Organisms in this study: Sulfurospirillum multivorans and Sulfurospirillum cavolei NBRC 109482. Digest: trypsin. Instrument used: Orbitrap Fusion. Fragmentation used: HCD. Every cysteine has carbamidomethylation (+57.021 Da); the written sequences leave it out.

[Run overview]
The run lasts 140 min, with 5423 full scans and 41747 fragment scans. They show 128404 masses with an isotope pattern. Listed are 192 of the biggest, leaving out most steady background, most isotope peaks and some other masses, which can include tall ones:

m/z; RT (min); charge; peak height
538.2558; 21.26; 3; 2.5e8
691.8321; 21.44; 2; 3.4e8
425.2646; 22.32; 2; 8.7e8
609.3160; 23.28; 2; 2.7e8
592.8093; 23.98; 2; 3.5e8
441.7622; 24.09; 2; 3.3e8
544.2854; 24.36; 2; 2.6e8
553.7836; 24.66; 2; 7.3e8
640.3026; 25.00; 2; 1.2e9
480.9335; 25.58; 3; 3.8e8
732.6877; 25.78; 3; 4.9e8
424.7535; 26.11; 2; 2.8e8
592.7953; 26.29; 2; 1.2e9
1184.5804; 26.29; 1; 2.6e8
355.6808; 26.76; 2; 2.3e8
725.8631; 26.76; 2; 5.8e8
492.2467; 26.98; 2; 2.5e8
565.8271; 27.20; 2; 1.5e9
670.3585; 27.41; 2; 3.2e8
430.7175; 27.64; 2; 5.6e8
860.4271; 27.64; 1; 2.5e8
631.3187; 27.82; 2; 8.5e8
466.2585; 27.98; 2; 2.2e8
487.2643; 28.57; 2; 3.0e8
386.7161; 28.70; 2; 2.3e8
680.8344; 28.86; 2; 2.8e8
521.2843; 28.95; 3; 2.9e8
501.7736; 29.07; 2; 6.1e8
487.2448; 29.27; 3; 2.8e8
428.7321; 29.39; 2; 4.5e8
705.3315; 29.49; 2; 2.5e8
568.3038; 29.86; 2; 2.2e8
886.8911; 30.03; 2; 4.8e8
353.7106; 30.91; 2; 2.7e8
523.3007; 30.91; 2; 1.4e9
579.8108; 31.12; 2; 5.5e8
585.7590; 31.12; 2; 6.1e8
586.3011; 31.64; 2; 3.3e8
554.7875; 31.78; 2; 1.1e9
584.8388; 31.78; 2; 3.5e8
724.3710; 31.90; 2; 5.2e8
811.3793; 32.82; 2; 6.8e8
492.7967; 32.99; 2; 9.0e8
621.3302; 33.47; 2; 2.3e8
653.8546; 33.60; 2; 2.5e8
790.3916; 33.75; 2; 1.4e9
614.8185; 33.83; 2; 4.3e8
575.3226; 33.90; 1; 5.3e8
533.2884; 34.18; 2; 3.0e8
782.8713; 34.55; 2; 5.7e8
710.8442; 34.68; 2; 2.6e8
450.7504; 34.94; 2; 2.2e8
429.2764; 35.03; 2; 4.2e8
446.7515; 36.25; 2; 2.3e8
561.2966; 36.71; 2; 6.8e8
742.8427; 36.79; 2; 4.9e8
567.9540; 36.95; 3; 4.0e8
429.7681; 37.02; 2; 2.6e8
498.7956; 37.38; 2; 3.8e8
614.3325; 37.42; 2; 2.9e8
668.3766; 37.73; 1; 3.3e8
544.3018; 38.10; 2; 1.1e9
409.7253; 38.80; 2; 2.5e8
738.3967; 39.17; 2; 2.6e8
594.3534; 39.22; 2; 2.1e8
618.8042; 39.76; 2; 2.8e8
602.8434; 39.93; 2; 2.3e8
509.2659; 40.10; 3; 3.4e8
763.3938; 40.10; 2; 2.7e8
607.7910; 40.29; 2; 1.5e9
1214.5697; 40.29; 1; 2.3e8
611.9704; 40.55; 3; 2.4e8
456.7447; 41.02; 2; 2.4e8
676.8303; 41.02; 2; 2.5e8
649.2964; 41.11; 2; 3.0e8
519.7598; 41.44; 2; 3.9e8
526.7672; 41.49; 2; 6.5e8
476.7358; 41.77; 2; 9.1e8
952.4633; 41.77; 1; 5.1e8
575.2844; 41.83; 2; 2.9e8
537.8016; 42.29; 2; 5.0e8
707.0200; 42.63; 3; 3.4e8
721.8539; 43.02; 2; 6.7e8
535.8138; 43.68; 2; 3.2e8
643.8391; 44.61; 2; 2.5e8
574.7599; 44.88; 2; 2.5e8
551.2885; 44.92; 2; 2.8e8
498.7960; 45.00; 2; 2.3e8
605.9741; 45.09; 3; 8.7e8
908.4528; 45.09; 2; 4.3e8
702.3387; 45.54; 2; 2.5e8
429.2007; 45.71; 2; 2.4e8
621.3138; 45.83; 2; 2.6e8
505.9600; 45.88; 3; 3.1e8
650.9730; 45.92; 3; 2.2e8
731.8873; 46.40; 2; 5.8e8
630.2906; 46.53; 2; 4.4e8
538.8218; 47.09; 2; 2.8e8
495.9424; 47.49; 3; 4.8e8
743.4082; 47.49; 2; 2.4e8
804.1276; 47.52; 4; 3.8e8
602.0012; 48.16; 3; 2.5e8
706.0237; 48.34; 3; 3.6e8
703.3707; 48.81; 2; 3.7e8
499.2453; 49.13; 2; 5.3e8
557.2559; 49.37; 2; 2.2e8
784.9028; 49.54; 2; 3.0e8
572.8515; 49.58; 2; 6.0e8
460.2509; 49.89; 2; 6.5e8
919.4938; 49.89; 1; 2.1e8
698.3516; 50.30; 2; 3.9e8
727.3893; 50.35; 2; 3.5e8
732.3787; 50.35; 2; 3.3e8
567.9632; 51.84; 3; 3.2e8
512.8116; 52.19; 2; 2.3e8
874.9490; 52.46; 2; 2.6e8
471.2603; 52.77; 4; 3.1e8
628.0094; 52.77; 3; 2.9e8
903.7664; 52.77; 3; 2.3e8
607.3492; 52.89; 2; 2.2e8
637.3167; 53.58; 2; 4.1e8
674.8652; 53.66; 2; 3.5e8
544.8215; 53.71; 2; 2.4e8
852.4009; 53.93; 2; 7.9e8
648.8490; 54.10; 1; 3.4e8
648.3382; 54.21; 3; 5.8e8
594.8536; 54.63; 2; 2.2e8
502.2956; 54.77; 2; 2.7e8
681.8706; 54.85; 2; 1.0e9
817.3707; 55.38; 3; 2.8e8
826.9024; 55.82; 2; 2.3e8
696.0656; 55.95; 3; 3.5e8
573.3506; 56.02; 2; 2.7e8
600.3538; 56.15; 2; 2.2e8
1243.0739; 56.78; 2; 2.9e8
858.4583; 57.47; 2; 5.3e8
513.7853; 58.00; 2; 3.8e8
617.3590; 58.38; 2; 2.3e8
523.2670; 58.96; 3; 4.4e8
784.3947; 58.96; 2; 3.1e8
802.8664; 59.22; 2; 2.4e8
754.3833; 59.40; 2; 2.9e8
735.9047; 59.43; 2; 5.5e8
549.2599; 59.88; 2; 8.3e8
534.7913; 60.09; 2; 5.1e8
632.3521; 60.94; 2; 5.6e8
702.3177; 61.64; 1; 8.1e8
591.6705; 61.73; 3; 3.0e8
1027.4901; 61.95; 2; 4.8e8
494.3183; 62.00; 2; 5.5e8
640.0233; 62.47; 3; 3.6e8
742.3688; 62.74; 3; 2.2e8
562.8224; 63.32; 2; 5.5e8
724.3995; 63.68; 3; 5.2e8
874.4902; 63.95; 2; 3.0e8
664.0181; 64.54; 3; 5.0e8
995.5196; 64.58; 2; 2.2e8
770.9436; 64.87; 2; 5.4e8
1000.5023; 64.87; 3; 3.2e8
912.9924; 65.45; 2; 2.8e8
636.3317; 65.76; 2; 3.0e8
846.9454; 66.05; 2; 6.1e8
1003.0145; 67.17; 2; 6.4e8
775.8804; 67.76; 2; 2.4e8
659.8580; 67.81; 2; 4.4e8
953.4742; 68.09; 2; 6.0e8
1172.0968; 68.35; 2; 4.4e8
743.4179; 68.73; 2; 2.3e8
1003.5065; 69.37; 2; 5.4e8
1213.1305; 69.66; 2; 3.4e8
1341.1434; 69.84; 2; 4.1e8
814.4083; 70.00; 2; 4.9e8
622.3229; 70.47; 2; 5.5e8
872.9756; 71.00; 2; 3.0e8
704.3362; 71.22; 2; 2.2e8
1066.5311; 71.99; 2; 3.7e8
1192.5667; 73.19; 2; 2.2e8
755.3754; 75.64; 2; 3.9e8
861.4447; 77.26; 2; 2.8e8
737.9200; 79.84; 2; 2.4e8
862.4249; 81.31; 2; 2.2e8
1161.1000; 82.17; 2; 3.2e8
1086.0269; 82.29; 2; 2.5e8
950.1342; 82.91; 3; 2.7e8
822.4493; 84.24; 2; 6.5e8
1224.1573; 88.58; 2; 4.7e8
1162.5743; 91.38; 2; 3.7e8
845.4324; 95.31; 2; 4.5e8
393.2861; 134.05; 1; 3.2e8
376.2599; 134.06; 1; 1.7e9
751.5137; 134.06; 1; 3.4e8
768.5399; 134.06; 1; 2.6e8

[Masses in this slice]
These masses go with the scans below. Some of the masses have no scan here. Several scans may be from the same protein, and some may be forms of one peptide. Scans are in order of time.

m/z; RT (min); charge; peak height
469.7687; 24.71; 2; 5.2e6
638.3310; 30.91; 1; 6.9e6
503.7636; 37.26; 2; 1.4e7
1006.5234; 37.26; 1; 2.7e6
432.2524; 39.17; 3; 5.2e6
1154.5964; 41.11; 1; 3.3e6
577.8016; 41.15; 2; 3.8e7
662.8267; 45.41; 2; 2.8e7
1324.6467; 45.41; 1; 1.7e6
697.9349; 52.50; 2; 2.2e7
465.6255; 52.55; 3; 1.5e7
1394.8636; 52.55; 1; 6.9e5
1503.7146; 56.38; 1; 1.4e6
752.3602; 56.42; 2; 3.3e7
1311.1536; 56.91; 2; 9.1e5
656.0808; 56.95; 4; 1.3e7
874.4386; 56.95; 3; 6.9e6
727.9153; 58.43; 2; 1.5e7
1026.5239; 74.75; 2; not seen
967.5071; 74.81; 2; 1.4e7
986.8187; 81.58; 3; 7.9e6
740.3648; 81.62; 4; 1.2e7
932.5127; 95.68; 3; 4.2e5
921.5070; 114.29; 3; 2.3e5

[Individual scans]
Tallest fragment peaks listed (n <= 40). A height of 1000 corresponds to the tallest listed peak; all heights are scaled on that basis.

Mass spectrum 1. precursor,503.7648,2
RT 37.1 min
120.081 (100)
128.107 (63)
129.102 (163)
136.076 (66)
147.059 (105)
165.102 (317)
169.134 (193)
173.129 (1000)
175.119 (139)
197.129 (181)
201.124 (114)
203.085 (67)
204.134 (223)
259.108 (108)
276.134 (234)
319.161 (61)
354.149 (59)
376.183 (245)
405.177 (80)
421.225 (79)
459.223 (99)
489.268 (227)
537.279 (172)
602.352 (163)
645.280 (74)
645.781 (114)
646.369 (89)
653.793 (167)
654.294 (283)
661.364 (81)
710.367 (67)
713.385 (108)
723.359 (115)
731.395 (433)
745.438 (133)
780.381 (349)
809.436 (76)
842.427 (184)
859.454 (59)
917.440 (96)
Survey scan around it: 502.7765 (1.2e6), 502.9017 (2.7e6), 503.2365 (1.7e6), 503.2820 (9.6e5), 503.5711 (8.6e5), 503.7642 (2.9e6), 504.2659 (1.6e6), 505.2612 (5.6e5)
Peaks accounted for: {"y7": 731.40, "y4": 376.18, "b2": 276.13, "y5": 489.27, "y2": 204.13, "y8-NH3": 842.43, "y6": 602.35, "y1-H2O": 129.10, "b2-NH3": 259.11, "y7-H2O": 713.39, "immonium F": 120.08, "b3": 405.18, "y8-H2O++": 421.23, "y3": 319.16, "y8": 859.45}
Top hit: FQELLGDGK
P(correct): 99%

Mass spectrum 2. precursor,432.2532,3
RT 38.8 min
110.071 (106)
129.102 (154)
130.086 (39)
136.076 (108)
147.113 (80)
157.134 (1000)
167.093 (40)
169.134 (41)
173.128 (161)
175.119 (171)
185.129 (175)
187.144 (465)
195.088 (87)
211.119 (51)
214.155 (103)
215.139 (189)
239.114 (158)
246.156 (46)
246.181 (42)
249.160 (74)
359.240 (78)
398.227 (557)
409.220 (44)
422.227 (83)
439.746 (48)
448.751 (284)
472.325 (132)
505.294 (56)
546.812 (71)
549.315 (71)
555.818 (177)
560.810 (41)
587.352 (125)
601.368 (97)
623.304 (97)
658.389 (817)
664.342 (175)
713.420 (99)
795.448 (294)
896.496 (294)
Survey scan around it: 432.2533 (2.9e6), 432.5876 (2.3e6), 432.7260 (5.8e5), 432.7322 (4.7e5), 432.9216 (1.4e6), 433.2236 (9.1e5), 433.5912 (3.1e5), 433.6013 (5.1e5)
Peaks accounted for: {"a2": 157.13, "y6": 658.39, "y7++": 398.23, "internal IT-CO": 187.14, "y8": 896.50, "y7": 795.45, "y8++": 448.75, "internal IT": 215.14, "y10++": 555.82, "b2": 185.13, "y1": 175.12, "internal TH": 239.11, "y4": 472.33, "immonium H": 110.07, "y5": 601.37, "internal HG": 195.09, "y3": 359.24, "y10-H2O++": 546.81, "y9++": 505.29, "internal TH-CO": 211.12, "y8-H2O++": 439.75, "y2": 246.16, "internal LTHG": 409.22, "internal HG-CO": 167.09}
Top hit: AITLTHGEILAR
P(correct): 99%

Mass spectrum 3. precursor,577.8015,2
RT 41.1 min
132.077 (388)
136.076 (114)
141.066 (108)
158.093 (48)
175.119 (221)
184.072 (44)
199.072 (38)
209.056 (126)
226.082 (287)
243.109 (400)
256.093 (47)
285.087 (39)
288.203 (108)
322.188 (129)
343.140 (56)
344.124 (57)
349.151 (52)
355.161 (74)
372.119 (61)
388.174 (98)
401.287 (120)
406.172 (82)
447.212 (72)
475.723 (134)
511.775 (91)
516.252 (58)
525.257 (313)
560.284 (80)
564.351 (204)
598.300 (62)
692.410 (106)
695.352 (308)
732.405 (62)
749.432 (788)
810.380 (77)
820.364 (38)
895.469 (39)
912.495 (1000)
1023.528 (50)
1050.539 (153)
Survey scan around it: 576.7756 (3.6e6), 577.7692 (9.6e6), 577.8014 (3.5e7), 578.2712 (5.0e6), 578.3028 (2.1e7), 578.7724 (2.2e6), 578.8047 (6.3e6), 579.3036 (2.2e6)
Peaks accounted for: {"y7": 912.50, "y6": 749.43, "b2": 243.11, "b2-NH3": 226.08, "y1": 175.12, "y4": 564.35, "y3": 401.29, "immonium Y": 136.08, "y2": 288.20, "y5": 692.41, "b3": 406.17, "y6-NH3": 732.41, "internal QYG": 349.15, "y8-NH3": 1023.53, "y1-NH3": 158.09, "y7-NH3": 895.47}
Top hit: NQYGQYLIR
P(correct): 99%

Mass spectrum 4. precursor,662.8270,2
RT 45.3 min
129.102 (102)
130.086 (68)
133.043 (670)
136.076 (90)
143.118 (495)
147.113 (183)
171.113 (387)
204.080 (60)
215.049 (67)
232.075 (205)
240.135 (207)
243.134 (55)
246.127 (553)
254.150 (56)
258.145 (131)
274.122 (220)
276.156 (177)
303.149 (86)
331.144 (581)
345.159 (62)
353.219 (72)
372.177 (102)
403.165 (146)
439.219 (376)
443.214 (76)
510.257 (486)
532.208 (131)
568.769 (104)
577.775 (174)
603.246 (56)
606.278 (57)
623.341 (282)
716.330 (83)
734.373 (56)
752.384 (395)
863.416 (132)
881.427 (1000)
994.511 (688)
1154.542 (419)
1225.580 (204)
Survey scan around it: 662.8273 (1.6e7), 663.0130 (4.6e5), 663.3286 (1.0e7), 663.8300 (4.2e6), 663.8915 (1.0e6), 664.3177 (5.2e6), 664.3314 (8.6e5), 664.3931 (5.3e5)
Peaks accounted for: {"y7": 881.43, "y8": 994.51, "immonium C(cam)": 133.04, "b3": 331.14, "internal CL-CO": 246.13, "a2": 143.12, "y4": 510.26, "y9": 1154.54, "y6": 752.38, "b2": 171.11, "y3": 439.22, "y5": 623.34, "internal CL": 274.12, "internal AC": 232.08, "y10": 1225.58, "y1": 147.11, "y2": 276.16, "y9++": 577.78, "internal CLE": 403.17, "y7-H2O": 863.42, "y2-H2O": 258.15, "internal CLEE": 532.21, "y9-H2O++": 568.77, "internal LEE": 372.18, "y1-H2O": 129.10, "immonium Y": 136.08, "a3": 303.15, "internal EEIA": 443.21, "y1-NH3": 130.09, "internal ACL": 345.16, "internal AC-CO": 204.08, "y6-H2O": 734.37, "internal LE": 243.13}
Top hit: VACLEEIAYEK
P(correct): 99%

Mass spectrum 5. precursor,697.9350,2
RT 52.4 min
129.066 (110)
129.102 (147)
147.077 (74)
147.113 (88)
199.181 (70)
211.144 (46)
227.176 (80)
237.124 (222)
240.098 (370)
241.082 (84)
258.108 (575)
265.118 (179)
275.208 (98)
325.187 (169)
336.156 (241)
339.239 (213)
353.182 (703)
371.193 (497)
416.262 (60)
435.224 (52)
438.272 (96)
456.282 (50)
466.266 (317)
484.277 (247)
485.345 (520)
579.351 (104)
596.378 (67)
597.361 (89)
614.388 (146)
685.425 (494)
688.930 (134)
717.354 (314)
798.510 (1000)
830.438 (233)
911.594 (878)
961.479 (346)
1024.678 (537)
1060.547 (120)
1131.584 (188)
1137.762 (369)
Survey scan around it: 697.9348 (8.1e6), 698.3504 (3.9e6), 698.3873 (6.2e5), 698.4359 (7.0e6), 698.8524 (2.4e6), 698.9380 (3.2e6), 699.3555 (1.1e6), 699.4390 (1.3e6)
Peaks accounted for: {"y7": 798.51, "y8": 911.59, "b3-H2O": 353.18, "b2": 258.11, "y9": 1024.68, "y4": 485.35, "b3": 371.19, "y6": 685.43, "b2-H2O": 240.10, "y10": 1137.76, "b4-H2O": 466.27, "b4": 484.28, "internal PLK": 339.24, "y1-H2O": 129.10, "y5": 614.39, "p-H2O++": 688.93, "b5-H2O": 579.35, "y2": 275.21, "b5": 597.36, "y1": 147.11, "b2-NH3": 241.08, "internal LL": 227.18, "internal LL-CO": 199.18, "y5-H2O": 596.38, "a4": 456.28, "internal PL": 211.14}
Top hit: EQLLILAEPLKK
P(correct): 99%
Probable second peptide in the scan: TYAVMIGEDIQR [z=2] - b2 265.12, b3 336.16, y3 416.26, b4 435.22, y6 717.35, y7 830.44, y8 961.48, y9 1060.55, y10 1131.58

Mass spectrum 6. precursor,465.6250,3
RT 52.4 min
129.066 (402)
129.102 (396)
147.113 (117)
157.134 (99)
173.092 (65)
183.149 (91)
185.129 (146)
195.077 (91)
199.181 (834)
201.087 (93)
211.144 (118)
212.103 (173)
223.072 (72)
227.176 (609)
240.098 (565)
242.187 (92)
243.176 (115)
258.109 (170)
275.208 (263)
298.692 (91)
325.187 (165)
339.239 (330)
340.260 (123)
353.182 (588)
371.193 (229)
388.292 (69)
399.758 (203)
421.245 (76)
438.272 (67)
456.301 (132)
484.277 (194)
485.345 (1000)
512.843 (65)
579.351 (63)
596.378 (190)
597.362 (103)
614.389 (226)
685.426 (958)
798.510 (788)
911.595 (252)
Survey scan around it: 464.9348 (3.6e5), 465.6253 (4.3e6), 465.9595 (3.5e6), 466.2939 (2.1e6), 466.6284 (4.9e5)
The same neutral mass as scan 5, at another charge and at about the same time. The peaks in common include that scan's b5, y1, y2, y4, y5, y6, y7 and y8.
Peaks accounted for: {"y4": 485.35, "y6": 685.43, "internal LL-CO": 199.18, "y7": 798.51, "internal LL": 227.18, "b3-H2O": 353.18, "b2-H2O": 240.10, "y1-H2O": 129.10, "internal PLK": 339.24, "y2": 275.21, "y8": 911.60, "b3": 371.19, "y5": 614.39, "y7++": 399.76, "b4": 484.28, "y5-H2O": 596.38, "b2": 258.11, "internal LA": 185.13, "y8++": 456.30, "internal LLI": 340.26, "internal PL": 211.14, "y1": 147.11, "y4++": 243.18, "b5": 597.36, "internal LA-CO": 157.13, "internal AE": 201.09, "internal LK": 242.19, "y5-H2O++": 298.69, "internal PL-CO": 183.15, "y3": 388.29, "internal AE-CO": 173.09, "y9++": 512.84, "b5-H2O": 579.35}
Top hit: EQLLILAEPLKK
P(correct): 99%

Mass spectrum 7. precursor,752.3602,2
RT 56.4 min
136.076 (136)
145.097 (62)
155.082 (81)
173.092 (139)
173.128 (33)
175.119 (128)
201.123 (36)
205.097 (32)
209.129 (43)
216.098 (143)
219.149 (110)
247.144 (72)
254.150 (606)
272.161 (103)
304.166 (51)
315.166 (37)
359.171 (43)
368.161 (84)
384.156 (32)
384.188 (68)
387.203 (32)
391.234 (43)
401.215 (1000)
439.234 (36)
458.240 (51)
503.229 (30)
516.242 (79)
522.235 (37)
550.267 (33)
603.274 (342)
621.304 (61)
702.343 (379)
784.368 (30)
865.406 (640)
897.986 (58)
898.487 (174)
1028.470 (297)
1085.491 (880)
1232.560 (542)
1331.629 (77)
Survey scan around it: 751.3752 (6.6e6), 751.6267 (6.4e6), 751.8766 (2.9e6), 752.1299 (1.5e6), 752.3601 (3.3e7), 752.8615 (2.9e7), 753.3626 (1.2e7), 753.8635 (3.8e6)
Peaks accounted for: {"y3": 401.22, "y9": 1085.49, "y7": 865.41, "b3-H2O": 254.15, "y10": 1232.56, "y6": 702.34, "y5": 603.27, "y8": 1028.47, "b2": 173.09, "immonium Y": 136.08, "y1": 175.12, "internal VF-CO": 219.15, "b3": 272.16, "internal FGY": 368.16, "b2-H2O": 155.08, "y4": 516.24, "y11": 1331.63, "internal VF": 247.14, "y3-NH3": 384.19, "a2": 145.10, "b6-H2O": 621.30, "b5-H2O": 458.24, "y2": 304.17, "internal TV": 201.12, "internal TV-CO": 173.13, "internal GYY": 384.16, "internal FG": 205.10, "b7-H2O": 784.37}
Top hit: ATVFGYYVSDPER
P(correct): 99%

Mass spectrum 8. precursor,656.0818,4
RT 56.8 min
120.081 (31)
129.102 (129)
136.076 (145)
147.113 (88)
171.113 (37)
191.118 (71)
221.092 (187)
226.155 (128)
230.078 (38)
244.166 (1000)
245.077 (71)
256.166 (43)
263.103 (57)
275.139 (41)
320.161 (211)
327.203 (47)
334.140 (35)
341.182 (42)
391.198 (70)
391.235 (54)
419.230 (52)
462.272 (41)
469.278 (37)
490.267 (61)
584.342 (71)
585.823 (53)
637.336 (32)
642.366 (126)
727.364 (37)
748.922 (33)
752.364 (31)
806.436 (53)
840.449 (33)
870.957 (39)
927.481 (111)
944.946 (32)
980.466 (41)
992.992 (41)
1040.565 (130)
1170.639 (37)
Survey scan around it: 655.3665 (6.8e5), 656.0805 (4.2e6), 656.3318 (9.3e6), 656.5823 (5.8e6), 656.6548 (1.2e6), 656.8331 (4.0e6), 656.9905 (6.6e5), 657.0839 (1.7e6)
Peaks accounted for: {"y2": 244.17, "b3": 320.16, "b2": 221.09, "immonium Y": 136.08, "y1-H2O": 129.10, "y2-H2O": 226.16, "y11++": 642.37, "y1": 147.11, "internal DE": 245.08, "y5": 584.34, "b5": 490.27, "internal FD": 263.10, "a4": 391.24, "y14++": 806.44, "y10++": 585.82, "b4": 419.23, "internal NVL": 327.20, "internal GVV": 256.17, "y3-H2O": 341.18, "y17++": 992.99, "a5": 462.27, "y15++": 870.96, "internal DN": 230.08, "internal VA": 171.11, "y10": 1170.64, "y4-H2O": 469.28, "internal AFD": 334.14, "y13++": 748.92, "b6": 637.34, "immonium F": 120.08, "b7": 752.36}
Top hit: YGVVAFDEEDNVLSLEEKPKDPK
P(correct): 99%

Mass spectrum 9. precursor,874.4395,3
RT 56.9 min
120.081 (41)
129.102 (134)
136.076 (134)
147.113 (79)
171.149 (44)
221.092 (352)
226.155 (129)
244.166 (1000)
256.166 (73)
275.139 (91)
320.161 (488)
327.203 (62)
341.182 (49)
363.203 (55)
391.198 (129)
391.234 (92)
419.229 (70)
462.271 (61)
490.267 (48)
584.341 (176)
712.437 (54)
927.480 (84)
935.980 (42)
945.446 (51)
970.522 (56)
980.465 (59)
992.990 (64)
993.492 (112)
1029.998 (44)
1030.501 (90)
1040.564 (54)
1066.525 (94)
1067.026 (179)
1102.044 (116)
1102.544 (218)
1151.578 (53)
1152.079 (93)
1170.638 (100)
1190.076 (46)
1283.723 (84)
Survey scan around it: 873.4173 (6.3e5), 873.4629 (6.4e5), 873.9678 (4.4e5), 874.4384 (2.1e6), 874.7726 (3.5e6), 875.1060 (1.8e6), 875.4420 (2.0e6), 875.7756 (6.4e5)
The same neutral mass as scan 8, at another charge and at about the same time. The peaks in common include that scan's b3, b4, b5, y1, y2, y5, y10 and y17++.
Peaks accounted for: {"y2": 244.17, "b3": 320.16, "b2": 221.09, "y19++ 13C": 1102.54, "y18++ 13C": 1067.03, "y5": 584.34, "immonium Y": 136.08, "y1-H2O": 129.10, "y2-H2O": 226.16, "y19++": 1102.04, "y17++ 13C": 993.49, "y10": 1170.64, "y18++": 1066.53, "y20++ 13C": 1152.08, "a4": 391.23, "y11": 1283.72, "y1": 147.11, "internal GVV": 256.17, "b4": 419.23, "y17++": 992.99, "internal NVL": 327.20, "a5": 462.27, "y8": 970.52, "y6": 712.44, "y20++": 1151.58, "y3-H2O": 341.18, "b5": 490.27, "immonium F": 120.08}
Top hit: YGVVAFDEEDNVLSLEEKPKDPK
P(correct): 99%

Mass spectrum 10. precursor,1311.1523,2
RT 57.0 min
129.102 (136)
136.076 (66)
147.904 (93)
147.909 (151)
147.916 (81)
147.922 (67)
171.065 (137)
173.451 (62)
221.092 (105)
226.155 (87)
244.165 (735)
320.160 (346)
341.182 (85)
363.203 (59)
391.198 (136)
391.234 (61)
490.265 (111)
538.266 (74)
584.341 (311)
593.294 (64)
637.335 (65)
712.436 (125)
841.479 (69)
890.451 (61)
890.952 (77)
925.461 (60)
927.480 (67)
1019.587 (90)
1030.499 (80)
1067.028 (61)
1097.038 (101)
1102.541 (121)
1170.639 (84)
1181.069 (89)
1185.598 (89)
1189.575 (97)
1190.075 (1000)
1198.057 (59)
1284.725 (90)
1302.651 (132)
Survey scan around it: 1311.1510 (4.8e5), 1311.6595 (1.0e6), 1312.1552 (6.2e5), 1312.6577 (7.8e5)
The same neutral mass as scan 9, at another charge and at about the same time. Recurring here: scan 9's b2, b3, b5, y2, y5, y6 and y10.
Peaks accounted for: {"y2": 244.17, "b3": 320.16, "y5": 584.34, "y1-H2O": 129.10, "p-NH3++": 1302.65, "y6": 712.44, "b5": 490.27, "b2": 221.09, "b21++": 1189.58, "b21-NH3++": 1181.07, "y2-H2O": 226.16, "y3-H2O": 341.18, "y10": 1170.64, "y7": 841.48, "immonium Y": 136.08, "b6": 637.34}
Top hit: YGVVAFDEEDNVLSLEEKPKDPK
P(correct): 90%

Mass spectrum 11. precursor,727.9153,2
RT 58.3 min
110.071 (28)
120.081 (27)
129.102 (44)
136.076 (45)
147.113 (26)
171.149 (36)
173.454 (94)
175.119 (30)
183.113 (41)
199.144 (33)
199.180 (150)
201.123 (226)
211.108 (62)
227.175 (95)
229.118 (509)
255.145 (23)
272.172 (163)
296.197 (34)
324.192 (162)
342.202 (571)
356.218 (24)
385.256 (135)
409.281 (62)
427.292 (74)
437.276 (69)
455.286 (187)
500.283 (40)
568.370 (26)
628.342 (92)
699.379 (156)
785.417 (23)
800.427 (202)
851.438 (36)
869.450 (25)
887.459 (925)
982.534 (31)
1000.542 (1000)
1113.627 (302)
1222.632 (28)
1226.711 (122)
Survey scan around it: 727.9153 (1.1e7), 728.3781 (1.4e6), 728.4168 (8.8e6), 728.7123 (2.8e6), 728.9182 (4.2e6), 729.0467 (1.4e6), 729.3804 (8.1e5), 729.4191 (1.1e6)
Peaks accounted for: {"y9": 1000.54, "y8": 887.46, "b3": 342.20, "b2": 229.12, "y10": 1113.63, "a2": 201.12, "y7": 800.43, "b4": 455.29, "y2": 272.17, "b3-H2O": 324.19, "y6": 699.38, "internal LI-CO": 199.18, "y3": 385.26, "y11": 1226.71, "internal LI": 227.18, "y5": 628.34, "a4": 427.29, "b4-H2O": 437.28, "b2-H2O": 211.11, "y4": 500.28, "y9-H2O": 982.53, "y1": 175.12, "b5": 568.37, "y8-H2O": 869.45, "y2-NH3": 255.15}
Top hit: EVLIISTAQDLPR
P(correct): 99%

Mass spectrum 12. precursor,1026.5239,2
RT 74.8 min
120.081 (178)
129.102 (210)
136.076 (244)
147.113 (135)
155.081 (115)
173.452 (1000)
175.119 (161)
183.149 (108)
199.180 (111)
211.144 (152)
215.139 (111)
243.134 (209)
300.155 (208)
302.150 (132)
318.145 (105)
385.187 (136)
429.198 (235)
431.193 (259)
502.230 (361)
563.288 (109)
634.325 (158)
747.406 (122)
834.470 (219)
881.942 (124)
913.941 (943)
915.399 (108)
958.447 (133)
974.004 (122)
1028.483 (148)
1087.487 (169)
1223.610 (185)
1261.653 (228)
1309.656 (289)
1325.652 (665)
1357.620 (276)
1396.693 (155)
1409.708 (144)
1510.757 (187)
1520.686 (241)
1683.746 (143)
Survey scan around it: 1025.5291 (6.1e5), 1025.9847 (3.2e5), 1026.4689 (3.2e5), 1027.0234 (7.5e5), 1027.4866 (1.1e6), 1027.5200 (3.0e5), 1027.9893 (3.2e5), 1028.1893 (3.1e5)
Peaks accounted for: {"immonium Y": 136.08, "b4": 429.20, "y1-H2O": 129.10, "b3": 300.16, "y14": 1510.76, "y11": 1223.61, "y6": 634.33, "y13": 1409.71, "y1": 147.11, "y7": 747.41, "y5": 563.29}
Top hit: GELEITSVNQAYLAMGDLK
P(correct): 99%

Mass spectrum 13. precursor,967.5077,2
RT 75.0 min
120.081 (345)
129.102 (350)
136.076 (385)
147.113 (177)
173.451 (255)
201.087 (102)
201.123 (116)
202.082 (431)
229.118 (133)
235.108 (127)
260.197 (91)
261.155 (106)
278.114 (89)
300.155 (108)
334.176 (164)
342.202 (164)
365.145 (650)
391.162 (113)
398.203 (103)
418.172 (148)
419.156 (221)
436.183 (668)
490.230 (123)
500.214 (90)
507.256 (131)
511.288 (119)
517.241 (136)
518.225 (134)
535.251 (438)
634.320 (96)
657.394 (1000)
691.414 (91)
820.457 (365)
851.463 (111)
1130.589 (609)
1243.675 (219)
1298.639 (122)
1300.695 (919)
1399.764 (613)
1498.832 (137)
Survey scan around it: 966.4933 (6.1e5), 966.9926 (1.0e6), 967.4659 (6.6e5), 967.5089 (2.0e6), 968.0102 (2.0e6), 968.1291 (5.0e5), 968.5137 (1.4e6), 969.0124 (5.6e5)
Peaks accounted for: {"y6": 657.39, "y11": 1300.70, "b4": 436.18, "b3": 365.15, "y12": 1399.76, "y9": 1130.59, "b5": 535.25, "b2": 202.08, "immonium Y": 136.08, "y7": 820.46, "y1-H2O": 129.10, "immonium F": 120.08, "b4-NH3": 419.16, "y10": 1243.68, "y1": 147.11, "internal YAV": 334.18, "b4-H2O": 418.17, "y13": 1498.83, "b5-H2O": 517.24, "b5-NH3": 518.23, "a5": 507.26, "internal YA": 235.11, "internal PNSVI": 511.29, "internal PNSV": 398.20, "b6": 634.32, "y2": 260.20, "internal NY": 278.11}
Top hit: SNYAVVGLYFYPNSVIK
P(correct): 99%

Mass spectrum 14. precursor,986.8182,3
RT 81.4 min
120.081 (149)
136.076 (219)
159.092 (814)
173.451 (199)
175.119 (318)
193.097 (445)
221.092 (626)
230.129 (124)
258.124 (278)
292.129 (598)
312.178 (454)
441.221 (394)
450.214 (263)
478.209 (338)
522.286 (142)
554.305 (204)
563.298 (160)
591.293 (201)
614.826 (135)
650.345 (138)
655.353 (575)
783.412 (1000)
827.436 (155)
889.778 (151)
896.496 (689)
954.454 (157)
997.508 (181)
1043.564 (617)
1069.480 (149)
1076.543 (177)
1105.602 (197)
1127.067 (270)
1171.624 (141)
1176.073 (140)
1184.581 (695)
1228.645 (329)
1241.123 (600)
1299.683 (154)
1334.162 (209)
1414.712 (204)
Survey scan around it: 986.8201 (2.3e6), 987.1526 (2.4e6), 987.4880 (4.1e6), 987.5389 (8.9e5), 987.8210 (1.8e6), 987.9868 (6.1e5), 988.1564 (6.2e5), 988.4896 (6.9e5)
Peaks accounted for: {"y6": 783.41, "immonium W": 159.09, "y21++": 1184.58, "y7": 896.50, "b2": 221.09, "y8": 1043.56, "y22++": 1241.12, "b3": 292.13, "y5": 655.35, "y2": 312.18, "a2": 193.10, "y3": 441.22, "b4": 478.21, "y10": 1228.65, "y1": 175.12, "internal AW": 258.12, "y20++": 1127.07, "a4": 450.21, "immonium Y": 136.08, "y23++": 1334.16, "y4": 554.31, "y12": 1414.71, "b5": 591.29, "y17++": 997.51, "y19++": 1076.54, "a5": 563.30, "y11": 1299.68, "y23+++": 889.78, "immonium F": 120.08, "y8++": 522.29, "y9": 1171.62, "y21-NH3++": 1176.07, "y11++": 650.35, "y10++": 614.83, "internal AW-CO": 230.13}
Top hit: GYAWLDTGTHESLLDAGQFIQTIEHR
P(correct): 99%

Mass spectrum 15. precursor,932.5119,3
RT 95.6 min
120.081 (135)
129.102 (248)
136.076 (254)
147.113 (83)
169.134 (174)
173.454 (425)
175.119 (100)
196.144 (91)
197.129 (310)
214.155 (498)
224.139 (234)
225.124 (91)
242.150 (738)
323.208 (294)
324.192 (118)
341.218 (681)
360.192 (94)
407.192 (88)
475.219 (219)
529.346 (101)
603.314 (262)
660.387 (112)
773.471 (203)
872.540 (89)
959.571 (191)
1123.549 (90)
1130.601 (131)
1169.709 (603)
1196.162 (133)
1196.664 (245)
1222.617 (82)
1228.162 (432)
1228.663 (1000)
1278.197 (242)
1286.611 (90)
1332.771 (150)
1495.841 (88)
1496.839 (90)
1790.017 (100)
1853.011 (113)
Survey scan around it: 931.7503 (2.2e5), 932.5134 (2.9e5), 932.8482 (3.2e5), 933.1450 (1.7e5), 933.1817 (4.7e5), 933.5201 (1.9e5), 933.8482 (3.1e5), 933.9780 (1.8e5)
Peaks accounted for: {"y21++ 13C": 1228.66, "b2": 242.15, "b3": 341.22, "y11": 1169.71, "a2": 214.16, "y21++": 1228.16, "internal VP": 197.13, "b3-H2O": 323.21, "internal PVYDK": 603.31, "immonium Y": 136.08, "y21-CH4SO++ 13C": 1196.66, "b2-H2O": 224.14, "internal PVYD": 475.22, "y7": 773.47, "y9": 959.57, "internal VP-CO": 169.13, "y12": 1332.77, "y21-CH4SO++": 1196.16, "b3-NH3": 324.19, "y16": 1853.01, "y6": 660.39, "y5": 529.35, "y1": 175.12, "internal PVY": 360.19, "b2-NH3": 225.12, "y13 13C": 1496.84, "y8": 872.54, "internal YDK": 407.19, "y13": 1495.84}
Top hit: QLVPVYDKPM(+15.99)IYYPLSVLMLAGIR
P(correct): 99%

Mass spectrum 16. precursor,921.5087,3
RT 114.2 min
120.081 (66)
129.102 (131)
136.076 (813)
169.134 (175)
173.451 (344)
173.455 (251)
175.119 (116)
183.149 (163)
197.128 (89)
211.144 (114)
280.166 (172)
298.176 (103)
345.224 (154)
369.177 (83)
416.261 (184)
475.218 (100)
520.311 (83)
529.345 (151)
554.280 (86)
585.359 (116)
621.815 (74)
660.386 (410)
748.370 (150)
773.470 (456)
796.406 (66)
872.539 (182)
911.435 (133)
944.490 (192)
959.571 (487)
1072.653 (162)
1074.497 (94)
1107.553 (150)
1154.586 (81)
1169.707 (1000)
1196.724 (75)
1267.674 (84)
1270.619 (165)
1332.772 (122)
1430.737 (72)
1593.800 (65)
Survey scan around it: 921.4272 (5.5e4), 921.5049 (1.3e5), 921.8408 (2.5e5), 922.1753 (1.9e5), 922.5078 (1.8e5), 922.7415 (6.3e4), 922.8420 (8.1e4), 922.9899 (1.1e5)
Compared with scan 15, the neutral mass is about 33.01 Da lighter. The peaks in common include scan 15's y1, y5, y6, y7, y8, y9, y11 and y12.
Peaks accounted for: {"y11": 1169.71, "immonium Y": 136.08, "y9": 959.57, "y7": 773.47, "y6": 660.39, "y4": 416.26, "y8": 872.54, "internal PLS-H2O": 280.17, "internal PL-CO": 183.15, "y10": 1072.65, "y3": 345.22, "y5": 529.35, "y12": 1332.77, "y1": 175.12, "y11++": 585.36, "internal PL": 211.14, "internal PLS": 298.18, "internal PVYD": 475.22, "a2": 197.13, "b11": 1267.67, "b5": 520.31, "b10": 1154.59, "b12": 1430.74, "b13": 1593.80}
Top hit: (-17.03)-QLVPVYDKPMIYYPLSVLMLAGIR
P(correct): 99%

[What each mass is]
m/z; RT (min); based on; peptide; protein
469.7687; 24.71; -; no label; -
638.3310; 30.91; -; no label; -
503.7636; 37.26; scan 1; FQELLGDGK; rfbA2
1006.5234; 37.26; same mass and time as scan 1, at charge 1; FQELLGDGK; rfbA2
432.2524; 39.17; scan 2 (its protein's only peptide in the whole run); AITLTHGEILAR; K+ Transporter family protein (A0AA86AMP6) (rests on one peptide)
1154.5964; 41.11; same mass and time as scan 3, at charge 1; NQYGQYLIR; rfbA2
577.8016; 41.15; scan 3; NQYGQYLIR; rfbA2
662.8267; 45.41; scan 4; VACLEEIAYEK; rfbA2
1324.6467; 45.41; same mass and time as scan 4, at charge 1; VACLEEIAYEK; rfbA2
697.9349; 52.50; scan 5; EQLLILAEPLKK; rfbA2
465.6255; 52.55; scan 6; EQLLILAEPLKK; rfbA2
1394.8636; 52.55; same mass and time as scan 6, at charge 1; EQLLILAEPLKK; rfbA2
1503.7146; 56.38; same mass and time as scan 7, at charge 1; ATVFGYYVSDPER; rfbA2
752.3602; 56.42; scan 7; ATVFGYYVSDPER; rfbA2
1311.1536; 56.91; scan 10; YGVVAFDEEDNVLSLEEKPKDPK; rfbA2
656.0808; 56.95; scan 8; YGVVAFDEEDNVLSLEEKPKDPK; rfbA2
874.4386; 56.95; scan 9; YGVVAFDEEDNVLSLEEKPKDPK; rfbA2
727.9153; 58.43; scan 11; EVLIISTAQDLPR; rfbA2
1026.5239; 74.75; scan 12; GELEITSVNQAYLAMGDLK; rfbA2
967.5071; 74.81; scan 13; SNYAVVGLYFYPNSVIK; rfbA2
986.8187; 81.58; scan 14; GYAWLDTGTHESLLDAGQFIQTIEHR; rfbA2
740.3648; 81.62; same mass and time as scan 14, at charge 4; GYAWLDTGTHESLLDAGQFIQTIEHR; rfbA2
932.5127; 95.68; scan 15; QLVPVYDKPM(+15.99)IYYPLSVLMLAGIR; rfbA2
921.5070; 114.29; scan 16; (-17.03)-QLVPVYDKPMIYYPLSVLMLAGIR; rfbA2

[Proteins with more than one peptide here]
- Scans 1, 3, 4, 5, 6, 7, 8, 9, 10, 11, 12, 13, 14, 15 and 16: 11 peptides of Glucose-1-phosphate thymidylyltransferase (rfbA2, A0AA86AQ93). These scans cover residues 24-69, 133-185, 196-214, 221-246, 251-261 and 267-287 of its 295 residues.